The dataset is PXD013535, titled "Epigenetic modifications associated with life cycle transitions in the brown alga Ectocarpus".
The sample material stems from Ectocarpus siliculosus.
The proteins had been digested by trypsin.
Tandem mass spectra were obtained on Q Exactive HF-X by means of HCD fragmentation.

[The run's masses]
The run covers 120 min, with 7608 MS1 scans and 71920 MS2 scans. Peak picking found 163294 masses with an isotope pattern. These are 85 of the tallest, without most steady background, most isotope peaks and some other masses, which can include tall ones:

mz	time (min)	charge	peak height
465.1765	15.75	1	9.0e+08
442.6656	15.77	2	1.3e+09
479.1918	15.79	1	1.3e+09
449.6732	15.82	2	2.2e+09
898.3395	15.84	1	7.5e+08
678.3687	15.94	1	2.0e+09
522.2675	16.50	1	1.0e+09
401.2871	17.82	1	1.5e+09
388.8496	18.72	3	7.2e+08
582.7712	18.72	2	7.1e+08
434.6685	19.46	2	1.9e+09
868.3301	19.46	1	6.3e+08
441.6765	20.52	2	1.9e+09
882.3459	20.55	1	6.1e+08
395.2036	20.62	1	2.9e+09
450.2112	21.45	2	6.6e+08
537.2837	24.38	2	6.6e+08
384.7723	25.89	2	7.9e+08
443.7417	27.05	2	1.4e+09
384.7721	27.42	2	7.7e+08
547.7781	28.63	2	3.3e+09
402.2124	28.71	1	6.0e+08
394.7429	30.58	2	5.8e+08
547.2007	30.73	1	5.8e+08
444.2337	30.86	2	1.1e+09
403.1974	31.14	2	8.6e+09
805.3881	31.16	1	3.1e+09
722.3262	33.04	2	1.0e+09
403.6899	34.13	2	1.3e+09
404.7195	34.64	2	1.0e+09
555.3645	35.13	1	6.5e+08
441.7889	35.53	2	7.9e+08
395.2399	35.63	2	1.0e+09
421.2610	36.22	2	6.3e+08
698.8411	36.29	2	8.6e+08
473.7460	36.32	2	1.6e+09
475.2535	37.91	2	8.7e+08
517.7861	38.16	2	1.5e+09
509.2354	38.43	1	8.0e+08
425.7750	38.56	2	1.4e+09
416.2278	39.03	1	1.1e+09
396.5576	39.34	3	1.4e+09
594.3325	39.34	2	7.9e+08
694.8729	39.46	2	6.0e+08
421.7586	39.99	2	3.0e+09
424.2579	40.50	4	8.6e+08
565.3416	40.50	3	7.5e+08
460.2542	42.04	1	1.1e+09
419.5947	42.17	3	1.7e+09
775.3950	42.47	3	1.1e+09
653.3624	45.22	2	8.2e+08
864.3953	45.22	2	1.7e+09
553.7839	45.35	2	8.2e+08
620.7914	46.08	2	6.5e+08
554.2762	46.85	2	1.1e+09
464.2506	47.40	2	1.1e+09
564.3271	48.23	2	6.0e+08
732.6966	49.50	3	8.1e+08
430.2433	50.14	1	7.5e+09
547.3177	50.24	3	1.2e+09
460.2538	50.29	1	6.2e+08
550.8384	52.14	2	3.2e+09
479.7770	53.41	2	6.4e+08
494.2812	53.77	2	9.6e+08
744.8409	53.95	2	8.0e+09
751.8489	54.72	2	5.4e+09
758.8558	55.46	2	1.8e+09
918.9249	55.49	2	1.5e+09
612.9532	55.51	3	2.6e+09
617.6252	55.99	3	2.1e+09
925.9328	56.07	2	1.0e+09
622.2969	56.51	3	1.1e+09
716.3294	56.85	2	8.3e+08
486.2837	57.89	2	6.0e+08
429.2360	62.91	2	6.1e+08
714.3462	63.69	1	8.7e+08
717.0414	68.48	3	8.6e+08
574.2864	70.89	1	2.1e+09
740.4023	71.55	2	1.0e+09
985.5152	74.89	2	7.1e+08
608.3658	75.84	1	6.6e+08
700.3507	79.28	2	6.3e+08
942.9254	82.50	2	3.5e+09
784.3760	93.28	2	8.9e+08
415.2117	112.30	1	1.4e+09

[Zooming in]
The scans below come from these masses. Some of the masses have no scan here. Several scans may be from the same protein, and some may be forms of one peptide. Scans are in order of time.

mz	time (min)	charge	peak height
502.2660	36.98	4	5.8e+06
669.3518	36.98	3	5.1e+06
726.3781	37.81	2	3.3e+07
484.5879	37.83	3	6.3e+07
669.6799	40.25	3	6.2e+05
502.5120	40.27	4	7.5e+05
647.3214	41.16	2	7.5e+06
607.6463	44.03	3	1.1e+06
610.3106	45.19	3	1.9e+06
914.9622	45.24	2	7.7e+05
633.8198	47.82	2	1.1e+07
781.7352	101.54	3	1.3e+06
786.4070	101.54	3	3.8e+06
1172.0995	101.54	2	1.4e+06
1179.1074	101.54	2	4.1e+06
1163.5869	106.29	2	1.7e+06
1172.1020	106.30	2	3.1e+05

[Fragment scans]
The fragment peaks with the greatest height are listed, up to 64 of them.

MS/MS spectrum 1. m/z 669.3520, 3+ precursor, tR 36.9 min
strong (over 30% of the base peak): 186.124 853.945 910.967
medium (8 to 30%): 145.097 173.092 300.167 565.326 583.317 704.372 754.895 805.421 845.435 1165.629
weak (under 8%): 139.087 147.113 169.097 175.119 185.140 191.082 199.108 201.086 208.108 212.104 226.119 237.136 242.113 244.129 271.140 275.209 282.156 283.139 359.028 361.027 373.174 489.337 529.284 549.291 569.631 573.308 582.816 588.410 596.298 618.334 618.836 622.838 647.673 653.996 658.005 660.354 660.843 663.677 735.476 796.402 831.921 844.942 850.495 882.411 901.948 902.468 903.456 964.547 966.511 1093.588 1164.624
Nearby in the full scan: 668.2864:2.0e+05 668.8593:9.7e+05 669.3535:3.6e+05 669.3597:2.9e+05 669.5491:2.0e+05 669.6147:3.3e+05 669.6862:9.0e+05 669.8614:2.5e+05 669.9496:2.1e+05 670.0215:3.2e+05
Candidates:
* GKNPTTYDSLSIRGNNIR: 99%
From: Small nuclear ribonucleoprotein Sm D1 (SmD1, D7FT15)
Marked peaks:
169.097,b_2-NH3
175.119,y_1
186.124,b_2
199.108,int. PT
212.104,int. NP
282.156,b_3-H2O
283.139,b_3-NH3
300.167,b_3
565.326,y_10 2+
569.631,y_15 3+
573.308,y_5
622.838,y_11 2+
663.677,p-NH3 3+
704.372,y_12 2+
754.895,y_13 2+
805.421,y_14 2+
844.942,y_15-H2O 2+
845.435,y_15-NH3 2+
853.945,y_15 2+
910.967,y_16 2+

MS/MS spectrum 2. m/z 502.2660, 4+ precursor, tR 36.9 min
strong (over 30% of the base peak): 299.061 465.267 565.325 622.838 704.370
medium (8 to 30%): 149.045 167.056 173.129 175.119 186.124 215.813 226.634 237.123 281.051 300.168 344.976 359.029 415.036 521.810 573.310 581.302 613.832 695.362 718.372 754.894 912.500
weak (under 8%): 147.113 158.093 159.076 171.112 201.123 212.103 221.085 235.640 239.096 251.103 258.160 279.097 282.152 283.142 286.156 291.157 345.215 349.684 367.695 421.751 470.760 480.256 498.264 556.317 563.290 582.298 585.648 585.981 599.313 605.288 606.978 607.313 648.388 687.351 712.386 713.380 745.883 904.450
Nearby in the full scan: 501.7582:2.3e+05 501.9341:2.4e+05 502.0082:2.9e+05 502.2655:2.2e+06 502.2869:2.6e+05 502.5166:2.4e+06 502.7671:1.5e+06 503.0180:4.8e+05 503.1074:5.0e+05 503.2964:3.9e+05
Same neutral mass as scan 1, in a different charge state and at about the same time. Recurring here: that scan's b_2, b_3, y_1, y_5, y_10 2+, y_11 2+, y_12 2+ and y_13 2+.
Candidates:
* GKNPTTYDSLSIRGNNIR: 99%
From: Small nuclear ribonucleoprotein Sm D1 (SmD1, D7FT15)
Marked peaks:
158.093,y_1-NH3
173.129,int. SL-CO
175.119,y_1
186.124,b_2
201.123,int. SL
212.103,int. NP
251.103,int. YD-CO
279.097,int. YD
283.142,b_3-NH3
291.157,b_6-H2O 2+
300.168,b_3
421.751,y_7 2+
465.267,y_8 2+
480.256,b_5-H2O
498.264,b_5
521.810,y_9 2+
556.317,y_10-H2O 2+
565.325,y_10 2+
573.310,y_5
581.302,b_6-H2O
599.313,b_6
613.832,y_11-H2O 2+
622.838,y_11 2+
695.362,y_12-H2O 2+
704.370,y_12 2+
712.386,y_6-NH3
745.883,b_14 2+
754.894,y_13 2+
912.500,y_8-NH3

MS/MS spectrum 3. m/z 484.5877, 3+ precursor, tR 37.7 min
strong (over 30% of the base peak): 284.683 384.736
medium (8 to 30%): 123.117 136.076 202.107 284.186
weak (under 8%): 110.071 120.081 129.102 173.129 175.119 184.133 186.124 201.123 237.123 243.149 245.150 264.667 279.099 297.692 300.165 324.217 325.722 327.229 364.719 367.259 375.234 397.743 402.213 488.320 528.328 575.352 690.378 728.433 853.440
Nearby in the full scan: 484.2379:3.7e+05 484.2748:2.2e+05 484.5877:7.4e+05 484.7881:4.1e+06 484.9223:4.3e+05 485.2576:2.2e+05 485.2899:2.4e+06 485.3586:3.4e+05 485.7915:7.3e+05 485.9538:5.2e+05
Compared with scan 1, this peptide measures about 554.29 Da lighter. Recurring here: that scan's b_2, b_3 and y_1.
Candidates:
* GKNPTTYDSLSIR: 90%
From: Small nuclear ribonucleoprotein Sm D1 (SmD1, D7FT15)
Marked peaks:
136.076,Y immonium
175.119,y_1
186.124,b_2
300.165,b_3
375.234,y_3
488.320,y_4
575.352,y_5
690.378,y_6
853.440,y_7

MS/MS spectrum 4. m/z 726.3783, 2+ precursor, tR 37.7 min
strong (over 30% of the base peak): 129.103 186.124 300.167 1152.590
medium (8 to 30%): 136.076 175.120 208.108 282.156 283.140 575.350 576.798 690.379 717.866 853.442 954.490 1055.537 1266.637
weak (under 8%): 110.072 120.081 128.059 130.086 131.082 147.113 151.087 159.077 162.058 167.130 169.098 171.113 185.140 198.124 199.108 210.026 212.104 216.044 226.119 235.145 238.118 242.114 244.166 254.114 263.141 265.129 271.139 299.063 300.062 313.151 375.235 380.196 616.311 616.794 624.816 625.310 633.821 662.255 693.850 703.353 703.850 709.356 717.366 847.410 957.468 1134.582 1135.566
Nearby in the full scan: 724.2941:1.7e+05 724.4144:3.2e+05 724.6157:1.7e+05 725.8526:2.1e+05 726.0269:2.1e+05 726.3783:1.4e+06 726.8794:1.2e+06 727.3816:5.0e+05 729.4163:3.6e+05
The same neutral mass as scan 3, in a different charge state and at about the same time. Recurring here: that scan's b_2, b_3, y_1, y_3, y_5, y_6 and y_7.
Candidates:
* GKNPTTYDSLSIR: 99%
From: Small nuclear ribonucleoprotein Sm D1 (SmD1, D7FT15)
Marked peaks:
136.076,Y immonium
169.098,b_2-NH3
171.113,int. PT-CO
175.120,y_1
186.124,b_2
199.108,int. PT
212.104,int. NP
282.156,b_3-H2O
283.140,b_3-NH3
300.167,b_3
313.151,int. NPT
375.235,y_3
380.196,b_4-NH3
575.350,y_5
576.798,y_10 2+
624.816,y_11-H2O 2+
625.310,y_11-NH3 2+
633.821,y_11 2+
690.379,y_6
717.866,p-NH3 2+
853.442,y_7
954.490,y_8
1055.537,y_9
1134.582,y_10-H2O
1135.566,y_10-NH3
1152.590,y_10
1266.637,y_11

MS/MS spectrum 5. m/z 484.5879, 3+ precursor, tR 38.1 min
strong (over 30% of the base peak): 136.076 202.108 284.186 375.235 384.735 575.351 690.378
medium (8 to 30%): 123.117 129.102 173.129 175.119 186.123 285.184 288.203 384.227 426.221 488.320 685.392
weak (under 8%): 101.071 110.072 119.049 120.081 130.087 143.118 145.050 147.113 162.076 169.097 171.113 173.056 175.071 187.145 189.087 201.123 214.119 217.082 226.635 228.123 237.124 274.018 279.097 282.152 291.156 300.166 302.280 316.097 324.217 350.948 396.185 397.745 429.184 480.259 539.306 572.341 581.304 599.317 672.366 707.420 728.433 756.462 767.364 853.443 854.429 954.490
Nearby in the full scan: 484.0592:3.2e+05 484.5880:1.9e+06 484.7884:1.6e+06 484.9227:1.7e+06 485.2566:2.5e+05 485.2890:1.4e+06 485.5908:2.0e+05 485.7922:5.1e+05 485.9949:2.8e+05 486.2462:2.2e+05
Same neutral mass as scan 4, at another charge and at about the same time. The peaks in common include scan 4's b_2, b_3, y_1, y_3, y_5, y_6, y_7 and y_8.
Candidates:
* GKNPTTYDSLSIR: 99%
From: Small nuclear ribonucleoprotein Sm D1 (SmD1, D7FT15)
Marked peaks:
136.076,Y immonium
169.097,b_2-NH3
175.119,y_1
186.123,b_2
288.203,y_2
291.156,b_6-H2O 2+
300.166,b_3
375.235,y_3
480.259,b_5-H2O
488.320,y_4
575.351,y_5
581.304,b_6-H2O
599.317,b_6
672.366,y_6-H2O
690.378,y_6
853.443,y_7
954.490,y_8

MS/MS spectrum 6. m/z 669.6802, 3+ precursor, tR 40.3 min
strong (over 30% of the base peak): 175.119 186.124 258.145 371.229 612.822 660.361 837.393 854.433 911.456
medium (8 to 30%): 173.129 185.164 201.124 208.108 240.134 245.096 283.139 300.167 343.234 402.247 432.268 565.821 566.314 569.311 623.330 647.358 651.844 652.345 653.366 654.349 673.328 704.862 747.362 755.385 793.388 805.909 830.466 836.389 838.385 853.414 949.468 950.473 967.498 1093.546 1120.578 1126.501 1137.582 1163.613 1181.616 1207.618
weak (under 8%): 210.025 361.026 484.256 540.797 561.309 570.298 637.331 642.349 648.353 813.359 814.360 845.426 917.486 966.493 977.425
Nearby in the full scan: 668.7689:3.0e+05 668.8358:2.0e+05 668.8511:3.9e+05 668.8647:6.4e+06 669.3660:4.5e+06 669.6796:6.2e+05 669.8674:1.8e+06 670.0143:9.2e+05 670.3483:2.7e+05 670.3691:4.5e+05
Against scan 2, this peptide measures about 0.98 Da heavier. The peaks in common include that scan's b_2, b_3 and y_1. Shifted by that mass, divided by the ion's charge: scan 2's y_10 2+ to 565.821, y_11 2+ to 623.330, y_12 2+ to 704.862, y_13 2+ to 755.385.
Candidates:
* GKNPTTYDSLSIRGN[+0.9840]NIR: 95%
From: Small nuclear ribonucleoprotein Sm D1 (SmD1, D7FT15)
Marked peaks:
175.119,y_1
186.124,b_2
283.139,b_3-NH3
300.167,b_3
402.247,y_3
565.821,y_10 2+
623.330,y_11 2+
704.862,y_12 2+
755.385,y_13 2+
805.909,y_14 2+
845.426,y_15-H2O 2+
854.433,y_15 2+
911.456,y_16 2+
966.493,y_17-H2O 2+

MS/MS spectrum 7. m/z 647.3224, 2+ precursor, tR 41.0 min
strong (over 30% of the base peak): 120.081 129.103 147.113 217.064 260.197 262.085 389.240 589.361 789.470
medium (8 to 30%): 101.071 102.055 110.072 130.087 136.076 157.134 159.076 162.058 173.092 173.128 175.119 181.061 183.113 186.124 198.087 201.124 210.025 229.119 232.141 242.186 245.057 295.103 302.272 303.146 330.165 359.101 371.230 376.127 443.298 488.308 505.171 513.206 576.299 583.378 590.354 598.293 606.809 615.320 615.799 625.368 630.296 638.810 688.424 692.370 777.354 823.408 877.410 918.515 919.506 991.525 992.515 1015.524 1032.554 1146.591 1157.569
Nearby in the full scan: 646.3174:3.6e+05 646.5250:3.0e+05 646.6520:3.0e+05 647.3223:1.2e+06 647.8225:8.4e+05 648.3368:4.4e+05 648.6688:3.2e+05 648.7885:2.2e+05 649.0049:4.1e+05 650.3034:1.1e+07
Candidates:
* M[+15.9949]NNETVTVELK: 99%
From: Small nuclear ribonucleoprotein Sm D1 (SmD1, D7FT15)
Marked peaks:
102.055,E immonium
129.103,y_1-H2O
130.087,y_1-NH3
147.113,y_1
173.128,int. TV-CO
183.113,int. TV-H2O
198.087,b_2-CH4SO
201.124,int. TV
229.119,int. VE
242.186,y_2-H2O
245.057,b_2-NH3
260.197,y_2
262.085,b_2
330.165,int. ETV
359.101,b_3-NH3
371.230,y_3-H2O
376.127,b_3
389.240,y_3
488.308,y_4
505.171,b_4
589.361,y_5
615.320,p-CH4SO 2+
638.810,p-NH3 2+
688.424,y_6
789.470,y_7
918.515,y_8
1015.524,y_9-NH3
1032.554,y_9
1146.591,y_10

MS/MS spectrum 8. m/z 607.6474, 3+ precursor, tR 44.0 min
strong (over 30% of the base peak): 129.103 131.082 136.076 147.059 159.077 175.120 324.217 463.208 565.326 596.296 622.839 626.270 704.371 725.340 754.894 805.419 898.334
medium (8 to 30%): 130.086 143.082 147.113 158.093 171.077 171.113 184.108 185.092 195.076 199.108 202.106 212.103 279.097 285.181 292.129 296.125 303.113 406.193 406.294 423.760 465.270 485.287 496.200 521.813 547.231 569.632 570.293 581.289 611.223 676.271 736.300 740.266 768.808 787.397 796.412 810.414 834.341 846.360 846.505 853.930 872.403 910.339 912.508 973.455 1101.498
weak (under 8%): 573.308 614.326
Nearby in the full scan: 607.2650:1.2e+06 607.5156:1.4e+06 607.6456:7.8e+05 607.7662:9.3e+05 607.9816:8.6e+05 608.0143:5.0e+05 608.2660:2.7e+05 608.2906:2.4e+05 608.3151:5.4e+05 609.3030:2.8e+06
Relative to scan 1, the neutral mass is about 185.11 Da lighter. Recurring here: that scan's y_1, y_5, y_10 2+, y_11 2+, y_12 2+, y_13 2+, y_14 2+ and y_15 3+.
Candidates:
* NPTTYDSLSIRGNNIR: 99%
From: Small nuclear ribonucleoprotein Sm D1 (SmD1, D7FT15)
Marked peaks:
136.076,Y immonium
158.093,y_1-NH3
171.113,int. PT-CO
175.120,y_1
184.108,a_2
195.076,b_2-NH3
199.108,int. PT
212.103,b_2
279.097,int. YD
296.125,b_3-NH3
465.270,y_8 2+
521.813,y_9 2+
565.326,y_10 2+
569.632,y_15 3+
573.308,y_5
614.326,y_11-NH3 2+
622.839,y_11 2+
704.371,y_12 2+
754.894,y_13 2+
796.412,y_14-H2O 2+
805.419,y_14 2+
912.508,y_8-NH3

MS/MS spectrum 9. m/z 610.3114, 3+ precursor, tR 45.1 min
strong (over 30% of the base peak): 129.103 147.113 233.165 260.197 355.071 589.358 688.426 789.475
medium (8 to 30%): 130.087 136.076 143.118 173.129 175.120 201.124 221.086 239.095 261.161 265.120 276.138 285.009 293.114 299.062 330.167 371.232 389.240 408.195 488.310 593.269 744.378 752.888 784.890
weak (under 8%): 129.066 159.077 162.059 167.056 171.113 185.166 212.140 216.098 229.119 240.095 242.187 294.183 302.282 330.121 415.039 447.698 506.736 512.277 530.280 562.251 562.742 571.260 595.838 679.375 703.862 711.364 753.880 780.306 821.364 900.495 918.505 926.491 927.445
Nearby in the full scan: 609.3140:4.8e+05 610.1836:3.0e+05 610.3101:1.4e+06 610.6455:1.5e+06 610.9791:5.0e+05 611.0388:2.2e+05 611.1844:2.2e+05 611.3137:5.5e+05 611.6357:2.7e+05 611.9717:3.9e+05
Compared with scan 7, the neutral mass is about 535.28 Da heavier. Shared peaks include that scan's y_1, y_2, y_3, y_4, y_5, y_6 and y_7.
Candidates:
* FLM[+15.9949]KM[+15.9949]NNETVTVELK: 99%
From: Small nuclear ribonucleoprotein Sm D1 (SmD1, D7FT15)
Marked peaks:
129.103,y_1-H2O
130.087,y_1-NH3
147.113,y_1
173.129,int. TV-CO
201.124,int. TV
229.119,int. VE
233.165,a_2
242.187,y_2-H2O
260.197,y_2
261.161,b_2
276.138,int. M[+15.9949]K
330.167,int. ETV
371.232,y_3-H2O
389.240,y_3
408.195,b_3
447.698,b_7-NH3 2+
488.310,y_4
562.251,b_9-H2O 2+
562.742,b_9-NH3 2+
571.260,b_9 2+
589.358,y_5
688.426,y_6
752.888,y_13-CH4SO 2+
784.890,y_13 2+
789.475,y_7

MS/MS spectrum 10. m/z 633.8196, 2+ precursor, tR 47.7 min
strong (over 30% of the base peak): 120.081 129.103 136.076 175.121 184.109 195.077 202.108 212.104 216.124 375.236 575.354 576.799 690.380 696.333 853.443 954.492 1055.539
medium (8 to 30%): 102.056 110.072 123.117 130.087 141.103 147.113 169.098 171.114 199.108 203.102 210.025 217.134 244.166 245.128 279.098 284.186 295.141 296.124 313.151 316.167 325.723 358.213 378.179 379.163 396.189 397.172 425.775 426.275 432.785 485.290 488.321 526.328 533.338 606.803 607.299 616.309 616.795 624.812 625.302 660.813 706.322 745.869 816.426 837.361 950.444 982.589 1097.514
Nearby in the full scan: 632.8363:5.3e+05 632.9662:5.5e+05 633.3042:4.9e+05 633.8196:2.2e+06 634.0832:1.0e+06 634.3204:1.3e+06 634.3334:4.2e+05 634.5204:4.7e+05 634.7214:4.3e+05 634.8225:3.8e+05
Relative to scan 3, this peptide measures about 185.12 Da lighter. The peaks in common include scan 3's y_1, y_3, y_4, y_5, y_6 and y_7.
Candidates:
* NPTTYDSLSIR: 99%
From: Small nuclear ribonucleoprotein Sm D1 (SmD1, D7FT15)
Marked peaks:
136.076,Y immonium
171.114,int. PT-CO
175.121,y_1
184.109,a_2
195.077,b_2-NH3
199.108,int. PT
203.102,int. TT
212.104,b_2
279.098,int. YD
295.141,b_3-H2O
296.124,b_3-NH3
313.151,b_3
358.213,y_3-NH3
375.236,y_3
396.189,b_4-H2O
397.172,b_4-NH3
488.321,y_4
575.354,y_5
576.799,y_10 2+
624.812,p-H2O 2+
690.380,y_6
853.443,y_7
954.492,y_8
1055.539,y_9

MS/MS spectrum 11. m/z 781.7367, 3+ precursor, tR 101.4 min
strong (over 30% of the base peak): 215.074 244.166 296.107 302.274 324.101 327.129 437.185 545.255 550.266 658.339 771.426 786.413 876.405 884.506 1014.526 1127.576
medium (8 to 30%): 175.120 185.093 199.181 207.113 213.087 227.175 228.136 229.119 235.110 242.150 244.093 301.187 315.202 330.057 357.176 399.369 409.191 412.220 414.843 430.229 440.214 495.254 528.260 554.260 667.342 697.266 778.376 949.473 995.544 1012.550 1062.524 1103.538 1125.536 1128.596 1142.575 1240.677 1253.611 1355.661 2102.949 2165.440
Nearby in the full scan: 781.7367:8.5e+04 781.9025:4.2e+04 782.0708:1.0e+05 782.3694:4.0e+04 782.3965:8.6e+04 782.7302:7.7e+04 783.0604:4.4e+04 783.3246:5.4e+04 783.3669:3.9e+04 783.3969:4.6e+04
Candidates:
* C[+57.0215]YILPDNLNLDQLLIDDAPK: 99%
From: Small nuclear ribonucleoprotein Sm D1 (SmD1, D7FT15)
Marked peaks:
185.093,int. PD-CO
199.181,int. IL-CO
213.087,int. PD
227.175,int. IL
228.136,int. NL
229.119,int. LD
242.150,int. QL
244.093,int. DQ
244.166,y_2
296.107,a_2
315.202,y_3
324.101,b_2
327.129,int. PDN
357.176,int. LDQ
409.191,a_3
412.220,y_4-H2O
430.229,y_4
437.185,b_3
440.214,int. LPDN
545.255,y_5
550.266,b_4
554.260,int. PDNLN
658.339,y_6
667.342,int. PDNLNL
771.426,y_7
884.506,y_8
995.544,y_9-NH3
1240.677,y_11

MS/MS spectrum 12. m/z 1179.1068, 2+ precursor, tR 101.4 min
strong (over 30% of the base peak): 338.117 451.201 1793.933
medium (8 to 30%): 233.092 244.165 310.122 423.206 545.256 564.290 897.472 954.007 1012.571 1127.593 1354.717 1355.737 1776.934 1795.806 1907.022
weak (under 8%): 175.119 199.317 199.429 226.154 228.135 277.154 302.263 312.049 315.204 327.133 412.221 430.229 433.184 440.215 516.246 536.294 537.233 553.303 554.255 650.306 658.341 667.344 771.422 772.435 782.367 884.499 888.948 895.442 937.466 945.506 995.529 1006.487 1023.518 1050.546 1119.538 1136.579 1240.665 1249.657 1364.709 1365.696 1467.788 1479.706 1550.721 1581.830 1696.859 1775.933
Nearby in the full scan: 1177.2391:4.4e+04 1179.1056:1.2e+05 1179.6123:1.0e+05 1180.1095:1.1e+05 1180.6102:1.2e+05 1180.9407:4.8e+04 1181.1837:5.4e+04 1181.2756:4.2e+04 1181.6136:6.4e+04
Against scan 11, this peptide measures about 14.01 Da heavier. Recurring here: that scan's y_2, y_3, y_4, y_5, y_6, y_7, y_8 and y_11. Moved by the same mass: that scan's b_2 to 338.117, b_3 to 451.201, b_4 to 564.290.
Candidates:
* C[+71.0371]YILPDNLNLDQLLIDDAPK: 75%
From: Small nuclear ribonucleoprotein Sm D1 (SmD1, D7FT15), if the peptide is right
Marked peaks:
226.154,y_2-H2O
228.135,int. NL
244.165,y_2
277.154,int. YI
310.122,a_2
315.204,y_3
327.133,int. PDN
338.117,b_2
412.221,y_4-H2O
423.206,a_3
430.229,y_4
433.184,b_3-H2O
440.215,int. LPDN
451.201,b_3
545.256,y_5
554.255,int. PDNLN
564.290,b_4
658.341,y_6
667.344,int. PDNLNL
771.422,y_7
884.499,y_8
888.948,y_16-NH3 2+
897.472,y_16 2+
945.506,y_17-NH3 2+
954.007,y_17 2+
995.529,y_9-NH3
1012.571,y_9
1127.593,y_10
1240.665,y_11
1354.717,y_12
1467.788,y_13
1581.830,y_14
1696.859,y_15
1775.933,y_16-H2O
1776.934,y_16-NH3
1793.933,y_16
1907.022,y_17

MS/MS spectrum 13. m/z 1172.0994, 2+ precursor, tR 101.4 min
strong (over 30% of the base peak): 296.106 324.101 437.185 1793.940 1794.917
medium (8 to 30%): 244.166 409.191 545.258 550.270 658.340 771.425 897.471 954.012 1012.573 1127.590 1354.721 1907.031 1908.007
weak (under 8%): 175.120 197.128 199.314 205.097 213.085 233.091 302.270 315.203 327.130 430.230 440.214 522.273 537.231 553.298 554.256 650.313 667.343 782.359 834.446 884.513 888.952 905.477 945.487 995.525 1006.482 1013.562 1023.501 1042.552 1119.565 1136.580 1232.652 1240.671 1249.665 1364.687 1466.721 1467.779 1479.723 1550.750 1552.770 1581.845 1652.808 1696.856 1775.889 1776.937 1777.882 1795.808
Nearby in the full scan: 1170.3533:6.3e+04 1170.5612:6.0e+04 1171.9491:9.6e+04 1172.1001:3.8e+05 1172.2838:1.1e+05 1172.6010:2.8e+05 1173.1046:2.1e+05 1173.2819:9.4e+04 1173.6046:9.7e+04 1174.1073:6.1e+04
Same neutral mass as scan 11, at another charge and at about the same time. Recurring here: scan 11's y_2, y_3, y_4, y_5, y_6, y_7, y_8 and y_11.
Candidates:
* C[+57.0215]YILPDNLNLDQLLIDDAPK: 99%
From: Small nuclear ribonucleoprotein Sm D1 (SmD1, D7FT15)
Marked peaks:
213.085,int. PD
244.166,y_2
296.106,a_2
315.203,y_3
324.101,b_2
327.130,int. PDN
409.191,a_3
430.230,y_4
437.185,b_3
440.214,int. LPDN
522.273,a_4
545.258,y_5
550.270,b_4
554.256,int. PDNLN
658.340,y_6
667.343,int. PDNLNL
771.425,y_7
884.513,y_8
888.952,y_16-NH3 2+
897.471,y_16 2+
945.487,y_17-NH3 2+
954.012,y_17 2+
1012.573,y_9
1127.590,y_10
1240.671,y_11
1354.721,y_12
1581.845,y_14
1696.856,y_15
1793.940,y_16
1907.031,y_17

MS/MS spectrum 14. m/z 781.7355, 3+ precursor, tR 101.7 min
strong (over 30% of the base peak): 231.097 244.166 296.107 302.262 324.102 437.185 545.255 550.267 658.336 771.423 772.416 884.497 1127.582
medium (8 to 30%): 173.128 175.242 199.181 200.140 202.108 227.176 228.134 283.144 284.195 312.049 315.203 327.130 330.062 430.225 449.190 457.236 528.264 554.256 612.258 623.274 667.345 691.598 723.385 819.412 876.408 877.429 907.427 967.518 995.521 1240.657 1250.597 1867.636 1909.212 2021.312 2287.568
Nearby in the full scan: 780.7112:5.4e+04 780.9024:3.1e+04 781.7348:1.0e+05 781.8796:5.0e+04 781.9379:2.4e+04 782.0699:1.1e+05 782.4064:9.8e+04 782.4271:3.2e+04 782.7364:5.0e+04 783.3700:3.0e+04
Same neutral mass as scan 13, in a different charge state and at about the same time. The peaks in common include scan 13's y_3, y_4, y_5, y_6, y_7, y_8, y_10 and y_11.
Candidates:
* C[+57.0215]YILPDNLNLDQLLIDDAPK: 99%
From: Small nuclear ribonucleoprotein Sm D1 (SmD1, D7FT15)
Marked peaks:
199.181,int. IL-CO
200.140,int. NL-CO
227.176,int. IL
228.134,int. NL
244.166,y_2
296.107,a_2
315.203,y_3
324.102,b_2
327.130,int. PDN
430.225,y_4
437.185,b_3
545.255,y_5
550.267,b_4
554.256,int. PDNLN
658.336,y_6
771.423,y_7
876.408,b_7
884.497,y_8
1127.582,y_10
1240.657,y_11

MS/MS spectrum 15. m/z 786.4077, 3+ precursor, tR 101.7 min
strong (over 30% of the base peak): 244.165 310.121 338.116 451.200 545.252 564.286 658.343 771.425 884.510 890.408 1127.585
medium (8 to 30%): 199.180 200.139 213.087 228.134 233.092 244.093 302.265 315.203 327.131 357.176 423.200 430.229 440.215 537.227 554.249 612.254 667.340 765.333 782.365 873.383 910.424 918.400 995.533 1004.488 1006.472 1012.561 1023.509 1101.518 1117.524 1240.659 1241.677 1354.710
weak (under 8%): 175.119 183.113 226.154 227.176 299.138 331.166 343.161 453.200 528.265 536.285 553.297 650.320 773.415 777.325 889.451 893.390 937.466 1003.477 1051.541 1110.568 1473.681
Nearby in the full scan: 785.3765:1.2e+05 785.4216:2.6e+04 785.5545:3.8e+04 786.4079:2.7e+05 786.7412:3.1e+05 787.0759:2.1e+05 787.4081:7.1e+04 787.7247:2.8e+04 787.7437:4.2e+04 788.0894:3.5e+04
Against scan 11, this peptide measures about 14.01 Da heavier. Shared peaks include that scan's y_2, y_3, y_4, y_5, y_6, y_7, y_8 and y_11. Shifted by that mass: scan 11's b_2 to 338.116, b_3 to 451.200, b_4 to 564.286.
Candidates:
* C[+71.0371]YILPDNLNLDQLLIDDAPK: 75%
From: Small nuclear ribonucleoprotein Sm D1 (SmD1, D7FT15), if the peptide is right
Marked peaks:
199.180,int. IL-CO
200.139,int. NL-CO
213.087,int. PD
226.154,y_2-H2O
227.176,int. IL
228.134,int. NL
244.093,int. DQ
244.165,y_2
310.121,a_2
315.203,y_3
327.131,int. PDN
338.116,b_2
343.161,int. DNL
357.176,int. LDQ
423.200,a_3
430.229,y_4
440.215,int. LPDN
451.200,b_3
536.285,a_4
545.252,y_5
564.286,b_4
658.343,y_6
667.340,int. PDNLNL
771.425,y_7
873.383,b_7-NH3
884.510,y_8
890.408,b_7
995.533,y_9-NH3
1003.477,b_8
1012.561,y_9
1110.568,y_10-NH3
1117.524,b_9
1127.585,y_10
1240.659,y_11
1354.710,y_12
1473.681,b_12

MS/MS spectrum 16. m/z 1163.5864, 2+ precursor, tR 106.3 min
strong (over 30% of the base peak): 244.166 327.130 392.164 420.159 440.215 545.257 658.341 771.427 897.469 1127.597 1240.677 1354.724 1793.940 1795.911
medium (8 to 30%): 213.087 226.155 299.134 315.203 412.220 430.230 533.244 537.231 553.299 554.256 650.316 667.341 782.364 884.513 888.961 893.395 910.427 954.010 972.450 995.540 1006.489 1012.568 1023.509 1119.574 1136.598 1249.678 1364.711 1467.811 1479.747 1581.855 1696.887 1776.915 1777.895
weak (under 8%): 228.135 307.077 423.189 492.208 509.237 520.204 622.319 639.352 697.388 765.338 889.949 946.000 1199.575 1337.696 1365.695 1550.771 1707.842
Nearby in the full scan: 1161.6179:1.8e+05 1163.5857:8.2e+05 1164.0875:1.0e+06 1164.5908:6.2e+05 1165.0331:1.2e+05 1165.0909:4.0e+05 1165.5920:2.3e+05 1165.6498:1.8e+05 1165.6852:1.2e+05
Compared with scan 13, this peptide measures about 17.03 Da lighter. Shared peaks include that scan's y_10, y_11, y_12, y_14, y_15, y_16, y_16 2+ and y_17 2+. Shifted by that mass: scan 13's b_2 to 307.077, b_3 to 420.159, b_4 to 533.244.
Candidates:
* C[+39.9949]YILPDNLNLDQLLIDDAPK: 75%
From: Small nuclear ribonucleoprotein Sm D1 (SmD1, D7FT15), if the peptide is right
Marked peaks:
213.087,int. PD
226.155,y_2-H2O
228.135,int. NL
244.166,y_2
307.077,b_2
315.203,y_3
327.130,int. PDN
392.164,a_3
412.220,y_4-H2O
420.159,b_3
430.230,y_4
440.215,int. LPDN
533.244,b_4
545.257,y_5
554.256,int. PDNLN
658.341,y_6
667.341,int. PDNLNL
771.427,y_7
884.513,y_8
888.961,y_16-NH3 2+
897.469,y_16 2+
954.010,y_17 2+
972.450,b_8
995.540,y_9-NH3
1012.568,y_9
1127.597,y_10
1199.575,b_10
1240.677,y_11
1337.696,y_12-NH3
1354.724,y_12
1467.811,y_13
1581.855,y_14
1696.887,y_15
1776.915,y_16-NH3
1793.940,y_16

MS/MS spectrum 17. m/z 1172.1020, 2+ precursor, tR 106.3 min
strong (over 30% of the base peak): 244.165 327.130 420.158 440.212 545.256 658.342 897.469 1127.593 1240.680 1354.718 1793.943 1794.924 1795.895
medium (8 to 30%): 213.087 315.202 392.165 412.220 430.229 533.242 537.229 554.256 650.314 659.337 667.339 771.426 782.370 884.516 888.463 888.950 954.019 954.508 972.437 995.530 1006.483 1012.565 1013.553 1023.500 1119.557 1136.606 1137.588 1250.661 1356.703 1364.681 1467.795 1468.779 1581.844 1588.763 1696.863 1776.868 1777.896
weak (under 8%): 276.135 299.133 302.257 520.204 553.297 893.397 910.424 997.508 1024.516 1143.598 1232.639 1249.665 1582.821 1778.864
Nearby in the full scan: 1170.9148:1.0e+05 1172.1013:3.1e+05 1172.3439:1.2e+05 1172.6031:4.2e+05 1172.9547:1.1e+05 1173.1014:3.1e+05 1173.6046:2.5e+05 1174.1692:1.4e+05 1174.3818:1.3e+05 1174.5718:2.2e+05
Same neutral mass as scan 11, in a different charge state, but 5 min later. Shared peaks include that scan's y_2, y_3, y_4, y_5, y_6, y_7, y_8 and y_11.
Candidates:
* C[+57.0215]YILPDNLNLDQLLIDDAPK: 99%
From: Small nuclear ribonucleoprotein Sm D1 (SmD1, D7FT15)
Marked peaks:
213.087,int. PD
244.165,y_2
315.202,y_3
327.130,int. PDN
412.220,y_4-H2O
430.229,y_4
440.212,int. LPDN
545.256,y_5
554.256,int. PDNLN
658.342,y_6
667.339,int. PDNLNL
771.426,y_7
884.516,y_8
888.463,y_16-H2O 2+
888.950,y_16-NH3 2+
897.469,y_16 2+
954.019,y_17 2+
972.437,b_8-NH3
995.530,y_9-NH3
1012.565,y_9
1127.593,y_10
1240.680,y_11
1354.718,y_12
1467.795,y_13
1581.844,y_14
1696.863,y_15
1793.943,y_16

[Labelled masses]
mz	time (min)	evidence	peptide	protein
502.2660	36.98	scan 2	GKNPTTYDSLSIRGNNIR	SmD1
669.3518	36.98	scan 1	GKNPTTYDSLSIRGNNIR	SmD1
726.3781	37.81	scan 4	GKNPTTYDSLSIR	SmD1
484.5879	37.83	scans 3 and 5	GKNPTTYDSLSIR	SmD1
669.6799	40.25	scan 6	GKNPTTYDSLSIRGN[+0.9840]NIR	SmD1
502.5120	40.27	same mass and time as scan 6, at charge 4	GKNPTTYDSLSIRGN[+0.9840]NIR	SmD1
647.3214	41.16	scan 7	M[+15.9949]NNETVTVELK	SmD1
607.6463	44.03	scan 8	NPTTYDSLSIRGNNIR	SmD1
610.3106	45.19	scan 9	FLM[+15.9949]KM[+15.9949]NNETVTVELK	SmD1
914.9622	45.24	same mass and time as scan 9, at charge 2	FLM[+15.9949]KM[+15.9949]NNETVTVELK	SmD1
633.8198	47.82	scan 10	NPTTYDSLSIR	SmD1
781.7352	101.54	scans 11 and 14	C[+57.0215]YILPDNLNLDQLLIDDAPK	SmD1
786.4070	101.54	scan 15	C[+71.0371]YILPDNLNLDQLLIDDAPK (uncertain)	SmD1, if the peptide is right
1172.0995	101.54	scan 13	C[+57.0215]YILPDNLNLDQLLIDDAPK	SmD1
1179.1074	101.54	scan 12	C[+71.0371]YILPDNLNLDQLLIDDAPK (uncertain)	SmD1, if the peptide is right
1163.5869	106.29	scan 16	C[+39.9949]YILPDNLNLDQLLIDDAPK (uncertain)	SmD1, if the peptide is right
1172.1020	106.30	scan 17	C[+57.0215]YILPDNLNLDQLLIDDAPK	SmD1

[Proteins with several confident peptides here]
- Scans 1, 2, 3, 4, 5, 6, 7, 8, 9, 10, 11, 13, 14 and 17: 7 peptides of Small nuclear ribonucleoprotein Sm D1 (SmD1, D7FT15). These scans cover residues 6-20 and 49-86 of its 107 residues. Scans 12, 15 and 16 may belong here too.